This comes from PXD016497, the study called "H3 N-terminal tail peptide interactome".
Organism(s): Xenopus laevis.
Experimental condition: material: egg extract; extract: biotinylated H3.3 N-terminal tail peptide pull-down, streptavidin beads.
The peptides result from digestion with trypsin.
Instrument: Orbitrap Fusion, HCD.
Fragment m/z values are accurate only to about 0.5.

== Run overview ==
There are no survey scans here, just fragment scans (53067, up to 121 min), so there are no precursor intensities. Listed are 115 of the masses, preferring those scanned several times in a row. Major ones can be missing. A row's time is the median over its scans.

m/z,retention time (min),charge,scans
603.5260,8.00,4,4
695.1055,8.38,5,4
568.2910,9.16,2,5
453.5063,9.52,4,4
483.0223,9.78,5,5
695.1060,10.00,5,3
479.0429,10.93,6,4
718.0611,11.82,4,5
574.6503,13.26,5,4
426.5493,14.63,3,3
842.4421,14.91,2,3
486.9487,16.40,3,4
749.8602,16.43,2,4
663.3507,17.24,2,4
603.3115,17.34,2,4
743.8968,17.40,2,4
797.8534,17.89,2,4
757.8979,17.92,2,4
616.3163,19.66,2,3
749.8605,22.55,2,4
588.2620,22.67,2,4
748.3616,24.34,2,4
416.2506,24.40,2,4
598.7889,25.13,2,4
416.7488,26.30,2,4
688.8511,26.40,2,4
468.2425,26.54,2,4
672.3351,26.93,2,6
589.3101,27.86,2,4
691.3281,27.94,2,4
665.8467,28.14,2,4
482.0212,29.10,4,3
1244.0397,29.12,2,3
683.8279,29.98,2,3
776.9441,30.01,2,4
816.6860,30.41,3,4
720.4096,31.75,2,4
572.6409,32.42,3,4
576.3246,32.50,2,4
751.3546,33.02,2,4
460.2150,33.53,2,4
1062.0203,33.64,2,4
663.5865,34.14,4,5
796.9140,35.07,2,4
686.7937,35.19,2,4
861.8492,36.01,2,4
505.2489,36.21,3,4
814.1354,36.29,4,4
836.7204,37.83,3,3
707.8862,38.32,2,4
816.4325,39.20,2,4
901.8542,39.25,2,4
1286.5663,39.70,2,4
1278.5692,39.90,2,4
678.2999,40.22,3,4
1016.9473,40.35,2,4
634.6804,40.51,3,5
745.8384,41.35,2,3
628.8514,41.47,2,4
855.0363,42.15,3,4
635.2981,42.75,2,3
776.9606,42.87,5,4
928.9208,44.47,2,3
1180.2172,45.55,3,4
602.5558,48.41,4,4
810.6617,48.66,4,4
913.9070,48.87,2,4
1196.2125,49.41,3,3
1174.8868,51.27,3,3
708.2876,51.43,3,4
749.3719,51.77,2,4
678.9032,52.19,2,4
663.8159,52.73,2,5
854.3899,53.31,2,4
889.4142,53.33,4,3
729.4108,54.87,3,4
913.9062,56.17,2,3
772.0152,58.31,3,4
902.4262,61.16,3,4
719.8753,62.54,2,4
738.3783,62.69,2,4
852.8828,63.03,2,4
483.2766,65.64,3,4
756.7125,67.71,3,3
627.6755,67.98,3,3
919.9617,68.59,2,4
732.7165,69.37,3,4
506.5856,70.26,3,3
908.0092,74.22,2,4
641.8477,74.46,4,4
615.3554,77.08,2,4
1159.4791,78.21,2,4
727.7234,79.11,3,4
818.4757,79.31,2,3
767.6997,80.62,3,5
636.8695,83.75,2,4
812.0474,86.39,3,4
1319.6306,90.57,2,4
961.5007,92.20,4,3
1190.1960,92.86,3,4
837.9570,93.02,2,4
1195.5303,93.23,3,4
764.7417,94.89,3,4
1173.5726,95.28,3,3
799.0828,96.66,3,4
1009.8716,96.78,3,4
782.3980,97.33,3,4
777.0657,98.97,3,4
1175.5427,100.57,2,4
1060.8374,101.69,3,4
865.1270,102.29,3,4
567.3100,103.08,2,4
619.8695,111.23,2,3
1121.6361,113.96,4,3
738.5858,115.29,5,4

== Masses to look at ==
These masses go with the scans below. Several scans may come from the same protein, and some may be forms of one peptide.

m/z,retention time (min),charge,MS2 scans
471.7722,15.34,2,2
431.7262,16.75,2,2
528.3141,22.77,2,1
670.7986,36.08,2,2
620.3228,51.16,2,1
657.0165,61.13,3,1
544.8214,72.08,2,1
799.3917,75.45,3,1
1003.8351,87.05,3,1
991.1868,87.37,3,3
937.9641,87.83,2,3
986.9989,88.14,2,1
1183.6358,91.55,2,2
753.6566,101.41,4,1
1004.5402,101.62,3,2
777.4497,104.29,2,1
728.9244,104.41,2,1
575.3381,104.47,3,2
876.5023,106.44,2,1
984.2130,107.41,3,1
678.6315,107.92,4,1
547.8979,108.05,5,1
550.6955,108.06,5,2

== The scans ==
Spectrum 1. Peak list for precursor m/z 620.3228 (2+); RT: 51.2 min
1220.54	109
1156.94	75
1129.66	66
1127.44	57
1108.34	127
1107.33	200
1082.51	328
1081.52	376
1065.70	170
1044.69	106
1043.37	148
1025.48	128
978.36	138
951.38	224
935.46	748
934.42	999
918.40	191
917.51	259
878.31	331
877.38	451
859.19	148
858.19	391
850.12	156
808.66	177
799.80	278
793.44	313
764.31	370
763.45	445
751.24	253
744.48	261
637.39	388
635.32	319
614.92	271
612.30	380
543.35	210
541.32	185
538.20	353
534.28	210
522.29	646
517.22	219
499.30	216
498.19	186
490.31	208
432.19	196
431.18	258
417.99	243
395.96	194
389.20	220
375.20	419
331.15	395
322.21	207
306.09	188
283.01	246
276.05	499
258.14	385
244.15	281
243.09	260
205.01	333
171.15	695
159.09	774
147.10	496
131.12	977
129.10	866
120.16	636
Interpreted peaks: y1 at 147.10, y2 at 276.05, y3 at 375.20, y4 at 522.29, y5 at 635.32, y7 at 763.45, y8 at 877.38, y9 at 934.42, y10 at 1081.52, y10 2+ at 541.32, b2 at 159.09, b3 at 306.09, b6 at 534.28, y1-H2O at 129.10, y9-NH3 at 917.51, b6-NH3 at 517.22, a2 at 131.12, parent-NH3 2+ at 612.30, imm(F) at 120.16, y9-NH3 isotope at 918.40, y9 isotope at 935.46
Proposed peptide: SAFGNGALFVEK
Match confidence: 99%
From: Pyruvate carboxylase (LOC108715122, A0A1L8GCZ4)

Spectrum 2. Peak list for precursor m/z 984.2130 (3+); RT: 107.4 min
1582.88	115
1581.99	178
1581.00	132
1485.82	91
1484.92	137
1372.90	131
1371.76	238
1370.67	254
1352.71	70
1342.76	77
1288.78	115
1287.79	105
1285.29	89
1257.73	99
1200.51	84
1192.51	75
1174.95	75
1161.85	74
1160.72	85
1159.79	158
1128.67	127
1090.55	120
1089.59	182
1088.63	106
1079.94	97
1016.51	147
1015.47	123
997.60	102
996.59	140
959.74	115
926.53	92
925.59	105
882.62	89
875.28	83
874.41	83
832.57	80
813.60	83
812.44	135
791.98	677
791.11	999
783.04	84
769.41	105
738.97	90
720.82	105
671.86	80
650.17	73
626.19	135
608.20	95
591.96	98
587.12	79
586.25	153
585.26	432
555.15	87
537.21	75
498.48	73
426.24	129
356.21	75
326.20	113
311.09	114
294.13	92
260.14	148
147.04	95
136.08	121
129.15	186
Interpreted peaks: y1 at 147.04, y2 at 260.14, y5 at 585.26, y7 at 812.44, y8 at 925.59, y9 at 1088.63, y11 at 1287.79, y14 at 1581.00, y14 2+ at 791.11, b3 at 311.09, b4 at 426.24, b5 at 555.15, b6 at 626.19, b9 at 1015.47, b11 at 1200.51, b12 at 1257.73, b13 at 1370.67, b15 2+ at 783.04, b16 2+ at 832.57, y1-H2O at 129.15, y3-NH3 at 356.21, y18-H2O 2+ at 959.74, b3-NH3 at 294.13, b5-H2O at 537.21, b6-H2O at 608.20, b13-H2O at 1352.71, a8 at 874.41, a13 at 1342.76, imm(Y) at 136.08, y5 isotope at 586.25, y7 isotope at 813.60, b13 isotope at 1371.76
Proposed peptide: (pyro)-QKADEAYLIGKGLPPVQAYLNIPDIIK
Match confidence: 99%
From: Pyruvate carboxylase (LOC108715122, A0A1L8GCZ4)

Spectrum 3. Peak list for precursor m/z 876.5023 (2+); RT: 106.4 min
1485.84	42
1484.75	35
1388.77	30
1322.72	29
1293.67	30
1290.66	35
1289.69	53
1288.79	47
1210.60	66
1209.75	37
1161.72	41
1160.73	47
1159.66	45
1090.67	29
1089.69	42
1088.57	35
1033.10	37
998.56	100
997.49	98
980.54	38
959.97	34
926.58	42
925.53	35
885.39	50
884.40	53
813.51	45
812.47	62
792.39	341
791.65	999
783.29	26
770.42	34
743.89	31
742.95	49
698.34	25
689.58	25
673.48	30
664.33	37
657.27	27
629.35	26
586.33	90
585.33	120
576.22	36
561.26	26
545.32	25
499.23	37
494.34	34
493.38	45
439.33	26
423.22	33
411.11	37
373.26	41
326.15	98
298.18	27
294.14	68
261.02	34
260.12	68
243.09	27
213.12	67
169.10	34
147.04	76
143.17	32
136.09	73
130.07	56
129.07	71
Against scan 2, the neutral mass is about 1198.63 Da lighter. The peaks in common include that scan's y1, y2, y5, y7, y8 and y9.
Interpreted peaks: y1 at 147.04, y2 at 260.12, y3 at 373.26, y5 at 585.33, y6 at 698.34, y7 at 812.47, y8 at 925.53, y9 at 1088.57, y10 at 1159.66, y11 at 1288.79, y13 at 1484.75, y13 2+ at 742.95, y14 2+ at 791.65, b7 at 664.33, y1-H2O at 129.07, y2-NH3 at 243.09, b6-NH3 at 576.22, a2 at 143.17, imm(Y) at 136.09
Proposed peptide: GLPPVQ(deam)AYLNIPDIIK
Match confidence: 80%
Other candidates: GLPPVQAYLN(deam)IPDIIK 15%
From: Pyruvate carboxylase (LOC108715122, A0A1L8GCZ4)

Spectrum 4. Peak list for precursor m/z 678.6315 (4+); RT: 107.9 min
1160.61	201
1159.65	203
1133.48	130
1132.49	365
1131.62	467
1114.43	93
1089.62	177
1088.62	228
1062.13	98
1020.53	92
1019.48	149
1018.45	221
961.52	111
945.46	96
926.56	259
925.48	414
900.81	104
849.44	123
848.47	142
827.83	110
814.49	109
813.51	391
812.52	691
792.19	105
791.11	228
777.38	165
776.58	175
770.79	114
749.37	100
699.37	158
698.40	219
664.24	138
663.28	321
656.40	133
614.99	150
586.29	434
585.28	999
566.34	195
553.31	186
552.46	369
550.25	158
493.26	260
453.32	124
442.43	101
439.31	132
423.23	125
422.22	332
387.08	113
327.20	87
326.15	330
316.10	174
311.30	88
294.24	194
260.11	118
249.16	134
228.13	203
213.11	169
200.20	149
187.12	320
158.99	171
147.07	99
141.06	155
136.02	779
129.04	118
Against scan 2, this peptide measures about 239.12 Da lighter. Shared peaks include scan 2's y1, y2, y5, y7, y8, y9 and y14 2+. Shifted by that mass: scan 2's b5 to 316.10 (b3 here), b6 to 387.08 (b4 here), b11 to 961.52 (b9 here), b12 to 1018.45 (b10 here), b13 to 1131.62 (b11 here).
Interpreted peaks: y1 at 147.07, y2 at 260.11, y5 at 585.28, y6 at 698.40, y7 at 812.52, y8 at 925.48, y9 at 1088.62, y10 at 1159.65, y14 2+ at 791.11, b3 at 316.10, b4 at 387.08, b5 at 550.25, b6 at 663.28, b9 at 961.52, b10 at 1018.45, b11 at 1131.62, b11 2+ at 566.34, b12 2+ at 614.99, b2 or y3 2+ at 187.12, imm(Y) at 136.02, y5 isotope at 586.29, b6 isotope at 664.24, y7 isotope at 813.51, y8 isotope at 926.56, b10 isotope at 1019.48, y9 isotope at 1089.62, b11 isotope at 1132.49
Proposed peptide: ADEAYLIGKGLPPVQAYLNIPDIIK
Match confidence: 99%
From: Pyruvate carboxylase (LOC108715122, A0A1L8GCZ4)

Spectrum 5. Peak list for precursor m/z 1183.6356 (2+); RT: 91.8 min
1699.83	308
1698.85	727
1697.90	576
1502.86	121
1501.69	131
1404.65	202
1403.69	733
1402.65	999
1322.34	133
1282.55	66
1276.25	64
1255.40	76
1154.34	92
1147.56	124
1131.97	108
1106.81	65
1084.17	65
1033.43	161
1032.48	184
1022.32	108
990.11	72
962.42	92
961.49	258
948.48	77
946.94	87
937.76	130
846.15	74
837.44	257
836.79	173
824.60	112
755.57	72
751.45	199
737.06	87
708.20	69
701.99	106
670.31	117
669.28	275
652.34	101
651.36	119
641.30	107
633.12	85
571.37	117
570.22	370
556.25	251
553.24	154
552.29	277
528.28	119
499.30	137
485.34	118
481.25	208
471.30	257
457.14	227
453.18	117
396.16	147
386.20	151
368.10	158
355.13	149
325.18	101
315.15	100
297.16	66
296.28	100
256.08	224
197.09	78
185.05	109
Interpreted peaks: y9 at 961.49, y10 at 1032.48, y11 at 1147.56, y14 at 1402.65, y14 2+ at 701.99, y15 at 1501.69, y17 at 1697.90, b2 at 185.05, b3 at 256.08, b4 at 355.13, b7 at 570.22, b8 at 669.28, b7-H2O at 552.29, b8-H2O at 651.36, a6 at 485.34, a8 at 641.30, a10 at 837.44, y7 or y15 2+ at 751.45, b7 isotope at 571.37, b8 isotope at 670.31, y9 isotope at 962.42, y14 isotope at 1403.69, y17 isotope at 1698.85
Proposed peptide: AIAVSAGVPVVPGTDAPISCLTEAK
Match confidence: 98%
From: a variant or close relative of Pyruvate carboxylase (LOC108715122, A0A1L8GCZ4)

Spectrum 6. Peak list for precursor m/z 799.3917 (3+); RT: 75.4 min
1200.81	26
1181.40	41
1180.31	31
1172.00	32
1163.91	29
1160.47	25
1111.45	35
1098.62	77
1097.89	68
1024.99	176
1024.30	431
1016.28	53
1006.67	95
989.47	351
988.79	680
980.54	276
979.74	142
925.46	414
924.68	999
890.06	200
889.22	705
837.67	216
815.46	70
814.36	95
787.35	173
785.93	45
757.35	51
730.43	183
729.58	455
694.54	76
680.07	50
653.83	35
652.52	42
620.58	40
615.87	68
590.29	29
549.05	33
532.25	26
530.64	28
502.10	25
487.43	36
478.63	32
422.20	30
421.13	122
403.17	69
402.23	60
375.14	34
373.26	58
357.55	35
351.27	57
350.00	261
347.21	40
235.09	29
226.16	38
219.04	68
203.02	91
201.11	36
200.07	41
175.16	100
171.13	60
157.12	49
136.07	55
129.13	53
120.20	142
Interpreted peaks: y1 at 175.16, y3 at 373.26, y7 at 757.35, y8 at 814.36, y11 2+ at 615.87, y14 2+ at 729.58, y15 2+ at 787.35, y16 2+ at 837.67, y17 2+ at 889.22, y18 2+ at 924.68, y19 2+ at 988.79, y20 2+ at 1024.30, b2 at 203.02, b3 at 350.00, b4 at 421.13, b5 at 549.05, b22 2+ at 1111.45, y1-H2O at 157.12, y19-H2O 2+ at 979.74, b4-H2O at 403.17, b5-NH3 at 532.25, imm(F) at 120.20, b4 isotope at 422.20
Proposed peptide: SDFAQACTDAGVRFIGPSAEVVR
Match confidence: 99%
From: a variant or close relative of Pyruvate carboxylase (LOC108715122, A0A1L8GCZ4)

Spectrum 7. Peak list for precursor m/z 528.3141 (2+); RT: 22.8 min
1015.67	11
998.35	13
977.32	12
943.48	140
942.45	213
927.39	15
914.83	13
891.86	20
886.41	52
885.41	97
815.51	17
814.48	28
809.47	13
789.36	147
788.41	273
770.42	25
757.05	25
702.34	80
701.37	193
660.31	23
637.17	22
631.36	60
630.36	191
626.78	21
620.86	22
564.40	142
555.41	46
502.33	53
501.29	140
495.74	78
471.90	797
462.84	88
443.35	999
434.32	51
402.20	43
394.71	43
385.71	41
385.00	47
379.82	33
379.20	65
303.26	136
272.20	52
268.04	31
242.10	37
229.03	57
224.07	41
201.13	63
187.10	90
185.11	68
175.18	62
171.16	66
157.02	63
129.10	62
Interpreted peaks: y2 at 303.26, y3 at 402.20, y4 at 501.29, y5 at 630.36, y6 at 701.37, y7 at 788.41, y7 2+ at 394.71, y8 at 885.41, y8 2+ at 443.35, y9 at 942.45, y9 2+ at 471.90, b2 at 171.16, b3 at 268.04, y1-H2O at 129.10, y7-H2O at 770.42, y9-H2O 2+ at 462.84, y4 isotope at 502.33, y5 isotope at 631.36, y6 isotope at 702.34, y7 isotope at 789.36, y8 isotope at 886.41, y9 isotope at 943.48
Proposed peptide: IGPSAEVVRK
Match confidence: 99%
From: a variant or close relative of Pyruvate carboxylase (LOC108715122, A0A1L8GCZ4)

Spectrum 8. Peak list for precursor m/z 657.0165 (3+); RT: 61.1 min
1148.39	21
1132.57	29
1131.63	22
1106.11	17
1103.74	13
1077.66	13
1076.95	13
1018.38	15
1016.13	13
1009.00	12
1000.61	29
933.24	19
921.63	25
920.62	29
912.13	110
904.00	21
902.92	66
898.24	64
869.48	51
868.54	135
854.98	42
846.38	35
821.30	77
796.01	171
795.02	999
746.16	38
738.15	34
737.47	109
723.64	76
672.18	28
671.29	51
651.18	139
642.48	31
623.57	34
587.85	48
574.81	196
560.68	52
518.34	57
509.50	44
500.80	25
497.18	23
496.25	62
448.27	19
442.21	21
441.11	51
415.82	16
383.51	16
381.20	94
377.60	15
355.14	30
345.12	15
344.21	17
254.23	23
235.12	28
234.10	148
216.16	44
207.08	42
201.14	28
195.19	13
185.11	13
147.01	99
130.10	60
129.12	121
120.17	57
Interpreted peaks: y1 at 147.01, y2 at 234.10, y3 at 381.20, y7 at 821.30, b2 at 254.23, b6 2+ at 355.14, b11 2+ at 574.81, b15 2+ at 795.02, b16 2+ at 868.54, b17 2+ at 912.13, y1-H2O at 129.12, y2-H2O at 216.16, b8-NH3 at 846.38, b11-NH3 at 1131.63, b17-H2O 2+ at 902.92, y14 2+ or b14 2+ at 737.47, parent-H2O 3+ at 651.18, imm(F) at 120.17
Proposed peptide: PRIEGRPGATLPPMDFSK
Match confidence: 99%
From: a variant or close relative of Pyruvate carboxylase (LOC108715122, A0A1L8GCZ4)

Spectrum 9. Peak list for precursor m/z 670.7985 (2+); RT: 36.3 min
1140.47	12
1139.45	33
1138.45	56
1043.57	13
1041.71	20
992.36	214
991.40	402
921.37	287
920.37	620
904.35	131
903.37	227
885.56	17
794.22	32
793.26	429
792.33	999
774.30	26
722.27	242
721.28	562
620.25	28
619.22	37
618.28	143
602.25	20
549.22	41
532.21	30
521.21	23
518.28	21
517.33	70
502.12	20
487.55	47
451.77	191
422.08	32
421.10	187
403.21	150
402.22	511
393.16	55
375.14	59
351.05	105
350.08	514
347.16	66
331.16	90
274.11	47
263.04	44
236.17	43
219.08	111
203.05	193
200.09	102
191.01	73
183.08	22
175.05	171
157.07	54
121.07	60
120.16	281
Compared with scan 6, the neutral mass is about 1055.57 Da lighter. The peaks in common include that scan's b2, b3, b4 and b5.
Interpreted peaks: y2 at 274.11, y3 at 331.16, y4 at 402.22, y5 at 517.33, y6 at 618.28, y7 at 721.28, y8 at 792.33, y9 at 920.37, y10 at 991.40, b2 at 203.05, b3 at 350.08, b4 at 421.10, b5 at 549.22, b6 at 620.25, y1-H2O at 157.07, y8-H2O at 774.30, y9-NH3 at 903.37, y9-H2O 2+ at 451.77, b5-NH3 at 532.21, b6-H2O at 602.25, a4 at 393.16, a5 at 521.21, y1 or a2 at 175.05, imm(F) at 120.16, b3 isotope at 351.05, b4 isotope at 422.08, y5 isotope at 518.28, y6 isotope at 619.22, y7 isotope at 722.27, y8 isotope at 793.26, y9-NH3 isotope at 904.35, y9 isotope at 921.37
Proposed peptide: SDFAQACTDAGVR
Match confidence: 99%
From: Pyruvate carboxylase (LOC108715122, A0A1L8GCZ4)

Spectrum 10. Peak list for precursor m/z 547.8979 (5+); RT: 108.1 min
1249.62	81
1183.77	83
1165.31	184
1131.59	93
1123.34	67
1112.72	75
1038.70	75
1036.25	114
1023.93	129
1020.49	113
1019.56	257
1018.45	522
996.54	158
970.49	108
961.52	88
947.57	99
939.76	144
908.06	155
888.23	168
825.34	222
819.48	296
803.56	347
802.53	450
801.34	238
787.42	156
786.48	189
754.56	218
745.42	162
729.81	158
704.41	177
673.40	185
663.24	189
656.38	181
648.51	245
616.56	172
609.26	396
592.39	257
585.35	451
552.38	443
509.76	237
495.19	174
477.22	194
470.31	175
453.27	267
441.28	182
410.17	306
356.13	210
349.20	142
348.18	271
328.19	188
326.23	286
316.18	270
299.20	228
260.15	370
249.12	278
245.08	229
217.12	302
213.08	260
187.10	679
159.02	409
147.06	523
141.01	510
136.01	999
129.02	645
Interpreted peaks: -
Proposed peptide: not identified

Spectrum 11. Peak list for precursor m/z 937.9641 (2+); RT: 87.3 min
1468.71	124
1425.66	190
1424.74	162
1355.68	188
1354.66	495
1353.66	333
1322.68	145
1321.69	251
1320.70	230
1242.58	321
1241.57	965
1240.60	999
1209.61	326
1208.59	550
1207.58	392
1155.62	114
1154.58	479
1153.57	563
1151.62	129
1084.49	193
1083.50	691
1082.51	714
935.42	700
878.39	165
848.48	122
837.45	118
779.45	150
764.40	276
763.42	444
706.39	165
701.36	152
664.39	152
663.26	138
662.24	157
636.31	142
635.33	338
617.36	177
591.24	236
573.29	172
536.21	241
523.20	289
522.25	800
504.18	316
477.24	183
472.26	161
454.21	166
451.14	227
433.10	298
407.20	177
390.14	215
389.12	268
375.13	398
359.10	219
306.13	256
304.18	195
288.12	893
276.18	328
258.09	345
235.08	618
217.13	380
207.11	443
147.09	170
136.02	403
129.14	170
Interpreted peaks: y1 at 147.09, y2 at 276.18, y3 at 375.13, y4 at 522.25, y6 at 706.39, y7 at 763.42, y8 at 878.39, y9 at 935.42, y10 at 1082.51, y11 at 1153.57, y12 at 1240.60, y13 at 1353.66, y14 at 1424.74, b2 at 235.08, b4 at 451.14, y1-H2O at 129.14, y2-H2O at 258.09, b2-H2O at 217.13, b3-H2O at 304.18, b4-H2O at 433.10, b5-H2O at 504.18, a2 at 207.11, y5-H2O or b6-H2O at 617.36, y5 or b6 at 635.33, imm(Y) at 136.02, y4 isotope at 523.20, y7 isotope at 764.40, y11 isotope at 1154.58, y12 isotope at 1241.57
Proposed peptide: AYSEALSAFGN(deam)GALFVEK
Match confidence: 35%
From: Pyruvate carboxylase (LOC108715122, A0A1L8GCZ4), if the peptide is right

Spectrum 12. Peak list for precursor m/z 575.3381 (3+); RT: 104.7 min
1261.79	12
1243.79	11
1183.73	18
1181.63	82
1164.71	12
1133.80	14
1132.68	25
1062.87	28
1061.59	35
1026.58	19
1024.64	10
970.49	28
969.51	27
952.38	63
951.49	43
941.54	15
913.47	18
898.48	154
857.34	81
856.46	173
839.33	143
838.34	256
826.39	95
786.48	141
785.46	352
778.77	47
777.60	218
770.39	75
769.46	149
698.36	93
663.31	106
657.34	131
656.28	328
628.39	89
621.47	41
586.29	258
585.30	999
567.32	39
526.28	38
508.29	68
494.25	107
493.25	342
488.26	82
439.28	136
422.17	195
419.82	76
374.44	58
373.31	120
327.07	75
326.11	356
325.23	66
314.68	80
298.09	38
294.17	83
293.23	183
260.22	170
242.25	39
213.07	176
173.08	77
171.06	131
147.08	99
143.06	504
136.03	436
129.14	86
Interpreted peaks: y1 at 147.08, y2 at 260.22, y3 at 373.31, y4 at 488.26, y5 at 585.30, y5 2+ at 293.23, y6 at 698.36, y7 at 785.46, y8 at 898.48, y9 at 1061.59, y10 at 1132.68, y14 2+ at 777.60, b2 at 171.06, b7 at 663.31, b8 at 826.39, b10 at 1026.58, y1-H2O at 129.14, y2-H2O at 242.25, a2 at 143.06, imm(Y) at 136.03, y5 isotope at 586.29, y7 isotope at 786.48, y10 isotope at 1133.80
Proposed peptide: GLPPVQAYLSIPDIIK
Match confidence: 99%
From: a variant or close relative of Pyruvate carboxylase (LOC108715122, A0A1L8GCZ4)

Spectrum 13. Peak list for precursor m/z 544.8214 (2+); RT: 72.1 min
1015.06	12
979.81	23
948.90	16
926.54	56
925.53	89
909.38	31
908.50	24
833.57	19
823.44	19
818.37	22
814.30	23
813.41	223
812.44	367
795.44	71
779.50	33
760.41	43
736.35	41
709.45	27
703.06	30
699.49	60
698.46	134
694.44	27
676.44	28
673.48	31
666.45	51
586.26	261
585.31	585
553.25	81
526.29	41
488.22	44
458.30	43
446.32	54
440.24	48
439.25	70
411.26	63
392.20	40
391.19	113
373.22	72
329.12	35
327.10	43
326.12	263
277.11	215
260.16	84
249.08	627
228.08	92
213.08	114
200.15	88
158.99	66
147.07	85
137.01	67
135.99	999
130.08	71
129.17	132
Against scan 4, the neutral mass is about 1622.87 Da lighter. Recurring here: that scan's y1, y2, y5, y6, y7 and y8.
Interpreted peaks: y1 at 147.07, y2 at 260.16, y4 at 488.22, y5 at 585.31, y6 at 698.46, y7 at 812.44, y8 at 925.53, b2 at 277.11, b3 at 391.19, y1-H2O at 129.17, y7-NH3 at 795.44, y8-NH3 at 908.50, a2 at 249.08, b3 isotope at 392.20, y5 isotope at 586.26, y6 isotope at 699.49, y7 isotope at 813.41, y8 isotope at 926.54
Proposed peptide: YLNIPDIIK
Match confidence: 99%
From: Pyruvate carboxylase (LOC108715122, A0A1L8GCZ4)

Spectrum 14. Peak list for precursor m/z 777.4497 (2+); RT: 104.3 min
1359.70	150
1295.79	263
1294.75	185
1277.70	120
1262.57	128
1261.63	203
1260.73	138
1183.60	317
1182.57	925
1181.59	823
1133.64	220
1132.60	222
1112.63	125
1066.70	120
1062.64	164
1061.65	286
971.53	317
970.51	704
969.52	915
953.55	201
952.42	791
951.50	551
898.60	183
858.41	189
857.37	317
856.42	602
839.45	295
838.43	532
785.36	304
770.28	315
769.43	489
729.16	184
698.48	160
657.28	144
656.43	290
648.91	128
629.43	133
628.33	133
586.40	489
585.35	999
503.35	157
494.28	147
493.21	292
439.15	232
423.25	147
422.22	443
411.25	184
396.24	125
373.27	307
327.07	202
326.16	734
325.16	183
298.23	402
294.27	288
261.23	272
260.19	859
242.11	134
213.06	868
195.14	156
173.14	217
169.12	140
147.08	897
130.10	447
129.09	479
Relative to scan 12, this peptide measures about 170.11 Da lighter. Shared peaks include that scan's y2, y3, y5, y6, y7, y8, y9 and y10. Shifted by that mass: that scan's b7 to 493.21 (b5 here), b8 to 656.43 (b6 here), b10 to 856.42 (b8 here).
Interpreted peaks: y1 at 147.08, y2 at 260.19, y3 at 373.27, y5 at 585.35, y6 at 698.48, y7 at 785.36, y8 at 898.60, y9 at 1061.65, y10 at 1132.60, y11 at 1260.73, y12 at 1359.70, y13 2+ at 729.16, b2 at 195.14, b3 at 294.27, b4 at 422.22, b5 at 493.21, b6 at 656.43, b7 at 769.43, b8 at 856.42, b9 at 969.52, b10 at 1066.70, b11 at 1181.59, b12 at 1294.75, y1-H2O at 129.09, y2-H2O at 242.11, b8-H2O at 838.43, b9-H2O at 951.50, b12-NH3 at 1277.70, a6 at 628.33, b4 isotope at 423.25, y5 isotope at 586.40, b6 isotope at 657.28, b7 isotope at 770.28, b8 isotope at 857.37, b9 isotope at 970.51, y9 isotope at 1062.64
Proposed peptide: PPVQAYLSIPDIIK
Match confidence: 99%
From: a variant or close relative of Pyruvate carboxylase (LOC108715122, A0A1L8GCZ4)

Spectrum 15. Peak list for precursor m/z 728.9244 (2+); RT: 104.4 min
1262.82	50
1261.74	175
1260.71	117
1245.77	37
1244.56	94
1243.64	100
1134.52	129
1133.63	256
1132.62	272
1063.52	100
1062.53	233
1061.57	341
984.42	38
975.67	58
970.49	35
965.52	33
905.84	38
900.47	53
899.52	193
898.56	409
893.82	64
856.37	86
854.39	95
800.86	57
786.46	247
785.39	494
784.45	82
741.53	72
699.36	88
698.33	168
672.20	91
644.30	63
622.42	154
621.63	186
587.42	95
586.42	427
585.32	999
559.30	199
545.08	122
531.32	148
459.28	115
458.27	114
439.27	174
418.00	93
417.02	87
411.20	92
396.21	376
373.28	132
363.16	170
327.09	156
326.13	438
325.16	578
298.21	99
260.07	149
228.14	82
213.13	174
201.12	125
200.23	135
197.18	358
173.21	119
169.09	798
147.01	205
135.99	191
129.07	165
Relative to scan 14, the neutral mass is about 97.05 Da lighter. The peaks in common include scan 14's y3, y5, y6, y7, y8, y9, y10 and y11. Moved by the same mass: scan 14's b3 to 197.18 (b2 here), b4 to 325.16 (b3 here), b5 to 396.21 (b4 here), b6 to 559.30 (b5 here), b7 to 672.20 (b6 here).
Interpreted peaks: y1 at 147.01, y2 at 260.07, y3 at 373.28, y5 at 585.32, y6 at 698.33, y7 at 785.39, y8 at 898.56, y9 at 1061.57, y10 at 1132.62, y11 at 1260.71, b2 at 197.18, b3 at 325.16, b4 at 396.21, b5 at 559.30, b6 at 672.20, y1-H2O at 129.07, y11-NH3 at 1243.64, b7-H2O at 741.53, b8-H2O at 854.39, a2 at 169.09, a6 at 644.30, y9 2+ or a5 at 531.32, imm(Y) at 135.99, y5 isotope at 586.42, y6 isotope at 699.36, y7 isotope at 786.46, y8 isotope at 899.52, y9 isotope at 1062.53, y11-NH3 isotope at 1244.56
Proposed peptide: PVQAYLSIPDIIK
Match confidence: 99%
From: a variant or close relative of Pyruvate carboxylase (LOC108715122, A0A1L8GCZ4)

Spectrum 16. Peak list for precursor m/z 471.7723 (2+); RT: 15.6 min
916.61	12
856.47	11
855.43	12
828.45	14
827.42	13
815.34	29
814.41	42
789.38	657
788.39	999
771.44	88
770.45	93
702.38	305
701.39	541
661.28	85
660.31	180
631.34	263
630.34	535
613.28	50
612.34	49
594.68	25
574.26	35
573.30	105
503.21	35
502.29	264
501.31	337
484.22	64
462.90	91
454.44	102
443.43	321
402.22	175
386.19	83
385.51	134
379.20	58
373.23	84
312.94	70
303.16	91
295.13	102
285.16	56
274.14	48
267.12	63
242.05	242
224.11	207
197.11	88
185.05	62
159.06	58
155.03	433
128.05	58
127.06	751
Against scan 7, the neutral mass is about 113.08 Da lighter. The peaks in common include scan 7's y2, y3, y4, y5, y6, y7 and y8 2+. Shifted by that mass: that scan's b3 to 155.03 (b2 here).
Interpreted peaks: y2 at 303.16, y3 at 402.22, y4 at 501.31, y5 at 630.34, y6 at 701.39, y7 at 788.39, y8 2+ at 443.43, b2 at 155.03, b3 at 242.05, y4-NH3 at 484.22, y5-NH3 at 613.28, y7-H2O at 770.45, b3-H2O at 224.11, b4-H2O at 295.13, a2 at 127.06, parent-H2O 2+ at 462.90, y5 isotope at 631.34, y6 isotope at 702.38, y7 isotope at 789.38
Proposed peptide: GPSAEVVRK
Match confidence: 99%
From: a variant or close relative of Pyruvate carboxylase (LOC108715122, A0A1L8GCZ4)

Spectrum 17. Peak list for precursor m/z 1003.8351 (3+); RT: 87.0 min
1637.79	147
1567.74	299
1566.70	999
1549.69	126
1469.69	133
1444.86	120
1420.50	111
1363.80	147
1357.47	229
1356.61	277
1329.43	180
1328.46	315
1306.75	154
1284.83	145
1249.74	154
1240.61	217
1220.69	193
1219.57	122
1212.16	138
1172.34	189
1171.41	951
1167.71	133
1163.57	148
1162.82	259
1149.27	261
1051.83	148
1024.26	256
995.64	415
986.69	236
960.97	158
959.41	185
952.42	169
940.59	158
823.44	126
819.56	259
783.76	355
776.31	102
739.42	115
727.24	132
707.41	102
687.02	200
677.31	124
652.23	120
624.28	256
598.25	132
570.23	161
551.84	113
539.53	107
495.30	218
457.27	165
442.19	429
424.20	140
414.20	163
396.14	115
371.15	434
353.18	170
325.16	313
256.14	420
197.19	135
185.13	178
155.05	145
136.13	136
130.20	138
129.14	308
Relative to scan 5, the neutral mass is about 643.23 Da heavier. Shared peaks include scan 5's b2, b3 and b7.
Interpreted peaks: y5 at 624.28, y7 at 823.44, y8 at 952.42, y12 at 1356.61, y13 at 1469.69, y14 at 1566.70, y14 2+ at 783.76, y15 at 1637.79, y15 2+ at 819.56, y22 2+ at 1171.41, y23 2+ at 1220.69, y25 2+ at 1284.83, y26 2+ at 1328.46, b2 at 185.13, b3 at 256.14, b5 at 442.19, b7 at 570.23, b14 at 1219.57, b15 2+ at 687.02, y1-H2O at 129.14, y14-NH3 at 1549.69, b5-H2O at 424.20, y4 or b6-H2O at 495.30, y12 isotope at 1357.47, y14 isotope at 1567.74
Proposed peptide: AIAVSAGVPVVPGTDAPISCLTEAKEFSNK with a calcium ion in place of two protons (+37.947 Da) (unlocalised)
Match confidence: 90%
From: a variant or close relative of Pyruvate carboxylase (LOC108715122, A0A1L8GCZ4)

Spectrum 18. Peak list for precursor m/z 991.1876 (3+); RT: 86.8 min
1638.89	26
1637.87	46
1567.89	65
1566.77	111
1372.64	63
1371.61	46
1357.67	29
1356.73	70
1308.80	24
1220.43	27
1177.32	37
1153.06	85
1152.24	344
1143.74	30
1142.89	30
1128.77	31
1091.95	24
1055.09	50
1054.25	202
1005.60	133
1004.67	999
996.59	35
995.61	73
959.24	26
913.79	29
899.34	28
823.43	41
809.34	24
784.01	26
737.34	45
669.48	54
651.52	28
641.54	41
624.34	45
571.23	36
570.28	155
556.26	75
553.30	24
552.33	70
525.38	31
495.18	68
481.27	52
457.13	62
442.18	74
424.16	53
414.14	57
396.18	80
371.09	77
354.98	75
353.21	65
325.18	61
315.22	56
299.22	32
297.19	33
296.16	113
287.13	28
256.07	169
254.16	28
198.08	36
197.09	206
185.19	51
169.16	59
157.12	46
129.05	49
Relative to scan 17, this peptide measures about 37.94 Da lighter. The peaks in common include that scan's b3, b5, b7, y5, y7, y14, y14 2+ and y15. Moved by the same mass, divided by the ion's charge: scan 17's y22 2+ to 1152.24.
Interpreted peaks: y5 at 624.34, y7 at 823.43, y14 at 1566.77, y14 2+ at 784.01, y15 at 1637.87, y19 2+ at 1004.67, y20 2+ at 1054.25, y22 2+ at 1152.24, b2 at 185.19, b3 at 256.07, b5 at 442.18, b7 at 570.28, y1-H2O at 129.05, b5-H2O at 424.16, b7-H2O at 552.33, a2 at 157.12, b7-H2O isotope at 553.30, b7 isotope at 571.23, y14 isotope at 1567.89, y15 isotope at 1638.89
Proposed peptide: AIAVSAGVPVVPGTDAPISCLTEAKEFSNK
Match confidence: 90%
From: a variant or close relative of Pyruvate carboxylase (LOC108715122, A0A1L8GCZ4)

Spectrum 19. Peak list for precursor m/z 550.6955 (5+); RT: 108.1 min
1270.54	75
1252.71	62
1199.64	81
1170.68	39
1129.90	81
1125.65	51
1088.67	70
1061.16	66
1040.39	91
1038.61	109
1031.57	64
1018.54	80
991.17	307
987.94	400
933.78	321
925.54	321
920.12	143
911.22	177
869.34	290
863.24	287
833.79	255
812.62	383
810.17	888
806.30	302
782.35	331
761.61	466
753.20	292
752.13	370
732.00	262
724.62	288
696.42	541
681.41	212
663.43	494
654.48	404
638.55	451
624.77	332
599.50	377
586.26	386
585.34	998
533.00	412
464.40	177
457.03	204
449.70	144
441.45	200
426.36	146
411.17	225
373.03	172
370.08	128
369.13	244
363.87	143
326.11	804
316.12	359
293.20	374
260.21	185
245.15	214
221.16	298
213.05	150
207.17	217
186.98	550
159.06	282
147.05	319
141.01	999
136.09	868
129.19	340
Interpreted peaks: -
Proposed peptide: unknown

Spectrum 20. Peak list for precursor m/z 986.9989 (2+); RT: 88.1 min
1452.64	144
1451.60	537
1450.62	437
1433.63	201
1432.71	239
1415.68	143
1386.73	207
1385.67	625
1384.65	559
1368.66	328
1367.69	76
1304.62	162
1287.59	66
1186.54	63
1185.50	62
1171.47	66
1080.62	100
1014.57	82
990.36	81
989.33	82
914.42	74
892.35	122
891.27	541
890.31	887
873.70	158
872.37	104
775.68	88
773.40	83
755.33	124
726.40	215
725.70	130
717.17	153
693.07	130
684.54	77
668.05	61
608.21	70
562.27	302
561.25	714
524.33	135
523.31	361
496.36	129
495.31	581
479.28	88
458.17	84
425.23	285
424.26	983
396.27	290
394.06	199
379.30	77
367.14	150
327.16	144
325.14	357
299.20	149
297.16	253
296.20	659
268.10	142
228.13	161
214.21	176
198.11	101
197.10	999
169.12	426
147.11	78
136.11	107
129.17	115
Interpreted peaks: y1 at 147.11, y5 at 561.25, y10 at 1080.62, y14 at 1450.62, y14 2+ at 725.70, y15 2+ at 775.68, y17 2+ at 873.70, b3 at 228.13, b4 at 325.14, b5 at 424.26, b6 at 523.31, y14-H2O at 1432.71, a5 at 396.27, a6 at 495.31, b2 or y1-H2O at 129.17, b5 isotope at 425.23, b6 isotope at 524.33, y5 isotope at 562.27
Proposed peptide: AGVPVVPGTDSPISC(diox)LTEAK
Match confidence: 35%
From: Pyruvate carboxylase (LOC108715122, A0A1L8GCZ4), if the peptide is right

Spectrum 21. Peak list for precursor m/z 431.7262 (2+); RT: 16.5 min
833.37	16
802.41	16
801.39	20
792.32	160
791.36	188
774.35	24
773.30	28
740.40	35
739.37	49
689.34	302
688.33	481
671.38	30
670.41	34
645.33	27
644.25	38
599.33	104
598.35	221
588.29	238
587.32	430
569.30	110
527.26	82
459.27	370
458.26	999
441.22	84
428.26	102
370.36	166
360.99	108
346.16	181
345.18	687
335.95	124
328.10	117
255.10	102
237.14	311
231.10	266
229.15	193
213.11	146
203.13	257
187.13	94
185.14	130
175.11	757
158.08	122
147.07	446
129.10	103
Interpreted peaks: y1 at 175.11, y3 at 345.18, y4 at 458.26, y5 at 587.32, y6 at 688.33, y7 at 791.36, y1-NH3 at 158.08, y3-NH3 at 328.10, y4-NH3 at 441.22, y5-H2O at 569.30, y7-H2O at 773.30, a2 at 147.07, y4 isotope at 459.27
Proposed peptide: ACTELGIR
Match confidence: 99%
From: Pyruvate carboxylase (LOC108715122, A0A1L8GCZ4)

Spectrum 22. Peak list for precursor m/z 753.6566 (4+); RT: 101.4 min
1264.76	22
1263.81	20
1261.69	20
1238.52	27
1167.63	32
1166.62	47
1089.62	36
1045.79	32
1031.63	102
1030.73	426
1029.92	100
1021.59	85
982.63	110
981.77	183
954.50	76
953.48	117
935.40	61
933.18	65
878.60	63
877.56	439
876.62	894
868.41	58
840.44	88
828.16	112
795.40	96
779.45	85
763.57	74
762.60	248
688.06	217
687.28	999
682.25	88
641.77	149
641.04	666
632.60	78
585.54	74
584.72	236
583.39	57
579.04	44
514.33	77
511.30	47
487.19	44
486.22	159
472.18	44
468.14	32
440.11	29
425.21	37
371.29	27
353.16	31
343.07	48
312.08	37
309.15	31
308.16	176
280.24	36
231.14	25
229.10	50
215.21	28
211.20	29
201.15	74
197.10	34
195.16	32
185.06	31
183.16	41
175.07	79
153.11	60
Interpreted peaks: y1 at 175.07, y3 2+ at 201.15, y4 at 514.33, y11 2+ at 641.04, y13 2+ at 762.60, y14 2+ at 828.16, y15 2+ at 876.62, y15 3+ at 584.72, y16 2+ at 933.18, y17 2+ at 981.77, y18 2+ at 1029.92, y18 3+ at 687.28, b4 at 343.07, b9 at 840.44, b10 at 953.48, y10-NH3 at 1166.62, b6-H2O at 511.30, b10-H2O at 935.40, y10-NH3 isotope at 1167.63
Proposed peptide: ASPSSVDPVIPPIPMNEPPPGFRDILLR
Match confidence: 90%
From: a variant or close relative of Pyruvate carboxylase (LOC108715122, A0A1L8GCZ4)

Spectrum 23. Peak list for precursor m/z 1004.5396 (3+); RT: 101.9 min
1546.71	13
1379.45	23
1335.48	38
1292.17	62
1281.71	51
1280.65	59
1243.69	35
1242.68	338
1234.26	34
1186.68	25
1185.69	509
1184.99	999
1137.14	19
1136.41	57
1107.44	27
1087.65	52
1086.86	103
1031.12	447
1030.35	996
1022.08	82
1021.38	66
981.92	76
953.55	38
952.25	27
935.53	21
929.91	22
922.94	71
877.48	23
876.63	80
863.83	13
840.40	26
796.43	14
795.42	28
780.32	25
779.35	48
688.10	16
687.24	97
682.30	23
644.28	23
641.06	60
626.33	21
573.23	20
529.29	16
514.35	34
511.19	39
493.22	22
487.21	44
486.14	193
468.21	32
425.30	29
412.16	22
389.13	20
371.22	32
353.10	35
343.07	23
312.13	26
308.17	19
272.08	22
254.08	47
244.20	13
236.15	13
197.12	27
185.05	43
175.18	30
Same neutral mass as scan 22, in a different charge state and at about the same time. Recurring here: that scan's b9, b10, y1, y4, y11 2+, y15 2+, y18 2+ and y18 3+.
Interpreted peaks: y1 at 175.18, y4 at 514.35, y11 at 1280.65, y11 2+ at 641.06, y15 2+ at 876.63, y18 2+ at 1030.35, y18 3+ at 687.24, y20 2+ at 1136.41, y21 2+ at 1184.99, y24 2+ at 1335.48, b4 at 343.07, b6 at 529.29, b7 at 644.28, b9 at 840.40, b10 at 953.55, y8-H2O 2+ at 486.14, b5-H2O at 412.16, b6-H2O at 511.19, b7-H2O at 626.33, b10-H2O at 935.53, y19 2+ or y9 at 1086.86, y11 isotope at 1281.71
Proposed peptide: ASPSSVDPVIPPIPMNEPPPGFRDILLR
Match confidence: 90%
From: a variant or close relative of Pyruvate carboxylase (LOC108715122, A0A1L8GCZ4)

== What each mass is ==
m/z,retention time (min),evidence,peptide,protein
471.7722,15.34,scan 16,GPSAEVVRK,a variant or close relative of Pyruvate carboxylase (A0A1L8GCZ4)
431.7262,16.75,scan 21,ACTELGIR,Pyruvate carboxylase (A0A1L8GCZ4)
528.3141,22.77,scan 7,IGPSAEVVRK,a variant or close relative of Pyruvate carboxylase (A0A1L8GCZ4)
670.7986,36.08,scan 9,SDFAQACTDAGVR,Pyruvate carboxylase (A0A1L8GCZ4)
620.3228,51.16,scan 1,SAFGNGALFVEK,Pyruvate carboxylase (A0A1L8GCZ4)
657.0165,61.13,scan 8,PRIEGRPGATLPPMDFSK,a variant or close relative of Pyruvate carboxylase (A0A1L8GCZ4)
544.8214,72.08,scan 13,YLNIPDIIK,Pyruvate carboxylase (A0A1L8GCZ4)
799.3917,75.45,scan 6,SDFAQACTDAGVRFIGPSAEVVR,a variant or close relative of Pyruvate carboxylase (A0A1L8GCZ4)
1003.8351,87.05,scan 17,AIAVSAGVPVVPGTDAPISCLTEAKEFSNK with a calcium ion in place of two protons (+37.947 Da); the site is not settled,a variant or close relative of Pyruvate carboxylase (A0A1L8GCZ4)
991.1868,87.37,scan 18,AIAVSAGVPVVPGTDAPISCLTEAKEFSNK,a variant or close relative of Pyruvate carboxylase (A0A1L8GCZ4)
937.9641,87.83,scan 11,AYSEALSAFGN(deam)GALFVEK (only a guess),"Pyruvate carboxylase (A0A1L8GCZ4), if the peptide is right"
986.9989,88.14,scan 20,AGVPVVPGTDSPISC(diox)LTEAK (only a guess),"Pyruvate carboxylase (A0A1L8GCZ4), if the peptide is right"
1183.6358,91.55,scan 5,AIAVSAGVPVVPGTDAPISCLTEAK,a variant or close relative of Pyruvate carboxylase (A0A1L8GCZ4)
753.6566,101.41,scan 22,ASPSSVDPVIPPIPMNEPPPGFRDILLR,a variant or close relative of Pyruvate carboxylase (A0A1L8GCZ4)
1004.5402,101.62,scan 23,ASPSSVDPVIPPIPMNEPPPGFRDILLR,a variant or close relative of Pyruvate carboxylase (A0A1L8GCZ4)
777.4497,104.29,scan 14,PPVQAYLSIPDIIK,a variant or close relative of Pyruvate carboxylase (A0A1L8GCZ4)
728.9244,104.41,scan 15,PVQAYLSIPDIIK,a variant or close relative of Pyruvate carboxylase (A0A1L8GCZ4)
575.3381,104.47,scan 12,GLPPVQAYLSIPDIIK,a variant or close relative of Pyruvate carboxylase (A0A1L8GCZ4)
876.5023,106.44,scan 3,GLPPVQ(deam)AYLNIPDIIK (site uncertain),Pyruvate carboxylase (A0A1L8GCZ4)
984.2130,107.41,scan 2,(pyro)-QKADEAYLIGKGLPPVQAYLNIPDIIK,Pyruvate carboxylase (A0A1L8GCZ4)
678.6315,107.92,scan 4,ADEAYLIGKGLPPVQAYLNIPDIIK,Pyruvate carboxylase (A0A1L8GCZ4)
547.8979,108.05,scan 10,unassigned,-
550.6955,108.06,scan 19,unassigned,-

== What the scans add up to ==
- Scans 1, 2, 3, 4, 5, 6, 7, 8, 9, 12, 13, 14, 15, 16, 17, 18, 21, 22 and 23: 17 peptides of Pyruvate carboxylase (LOC108715122, A0A1L8GCZ4) or of its close relatives. Scans 11 and 20 may belong here too.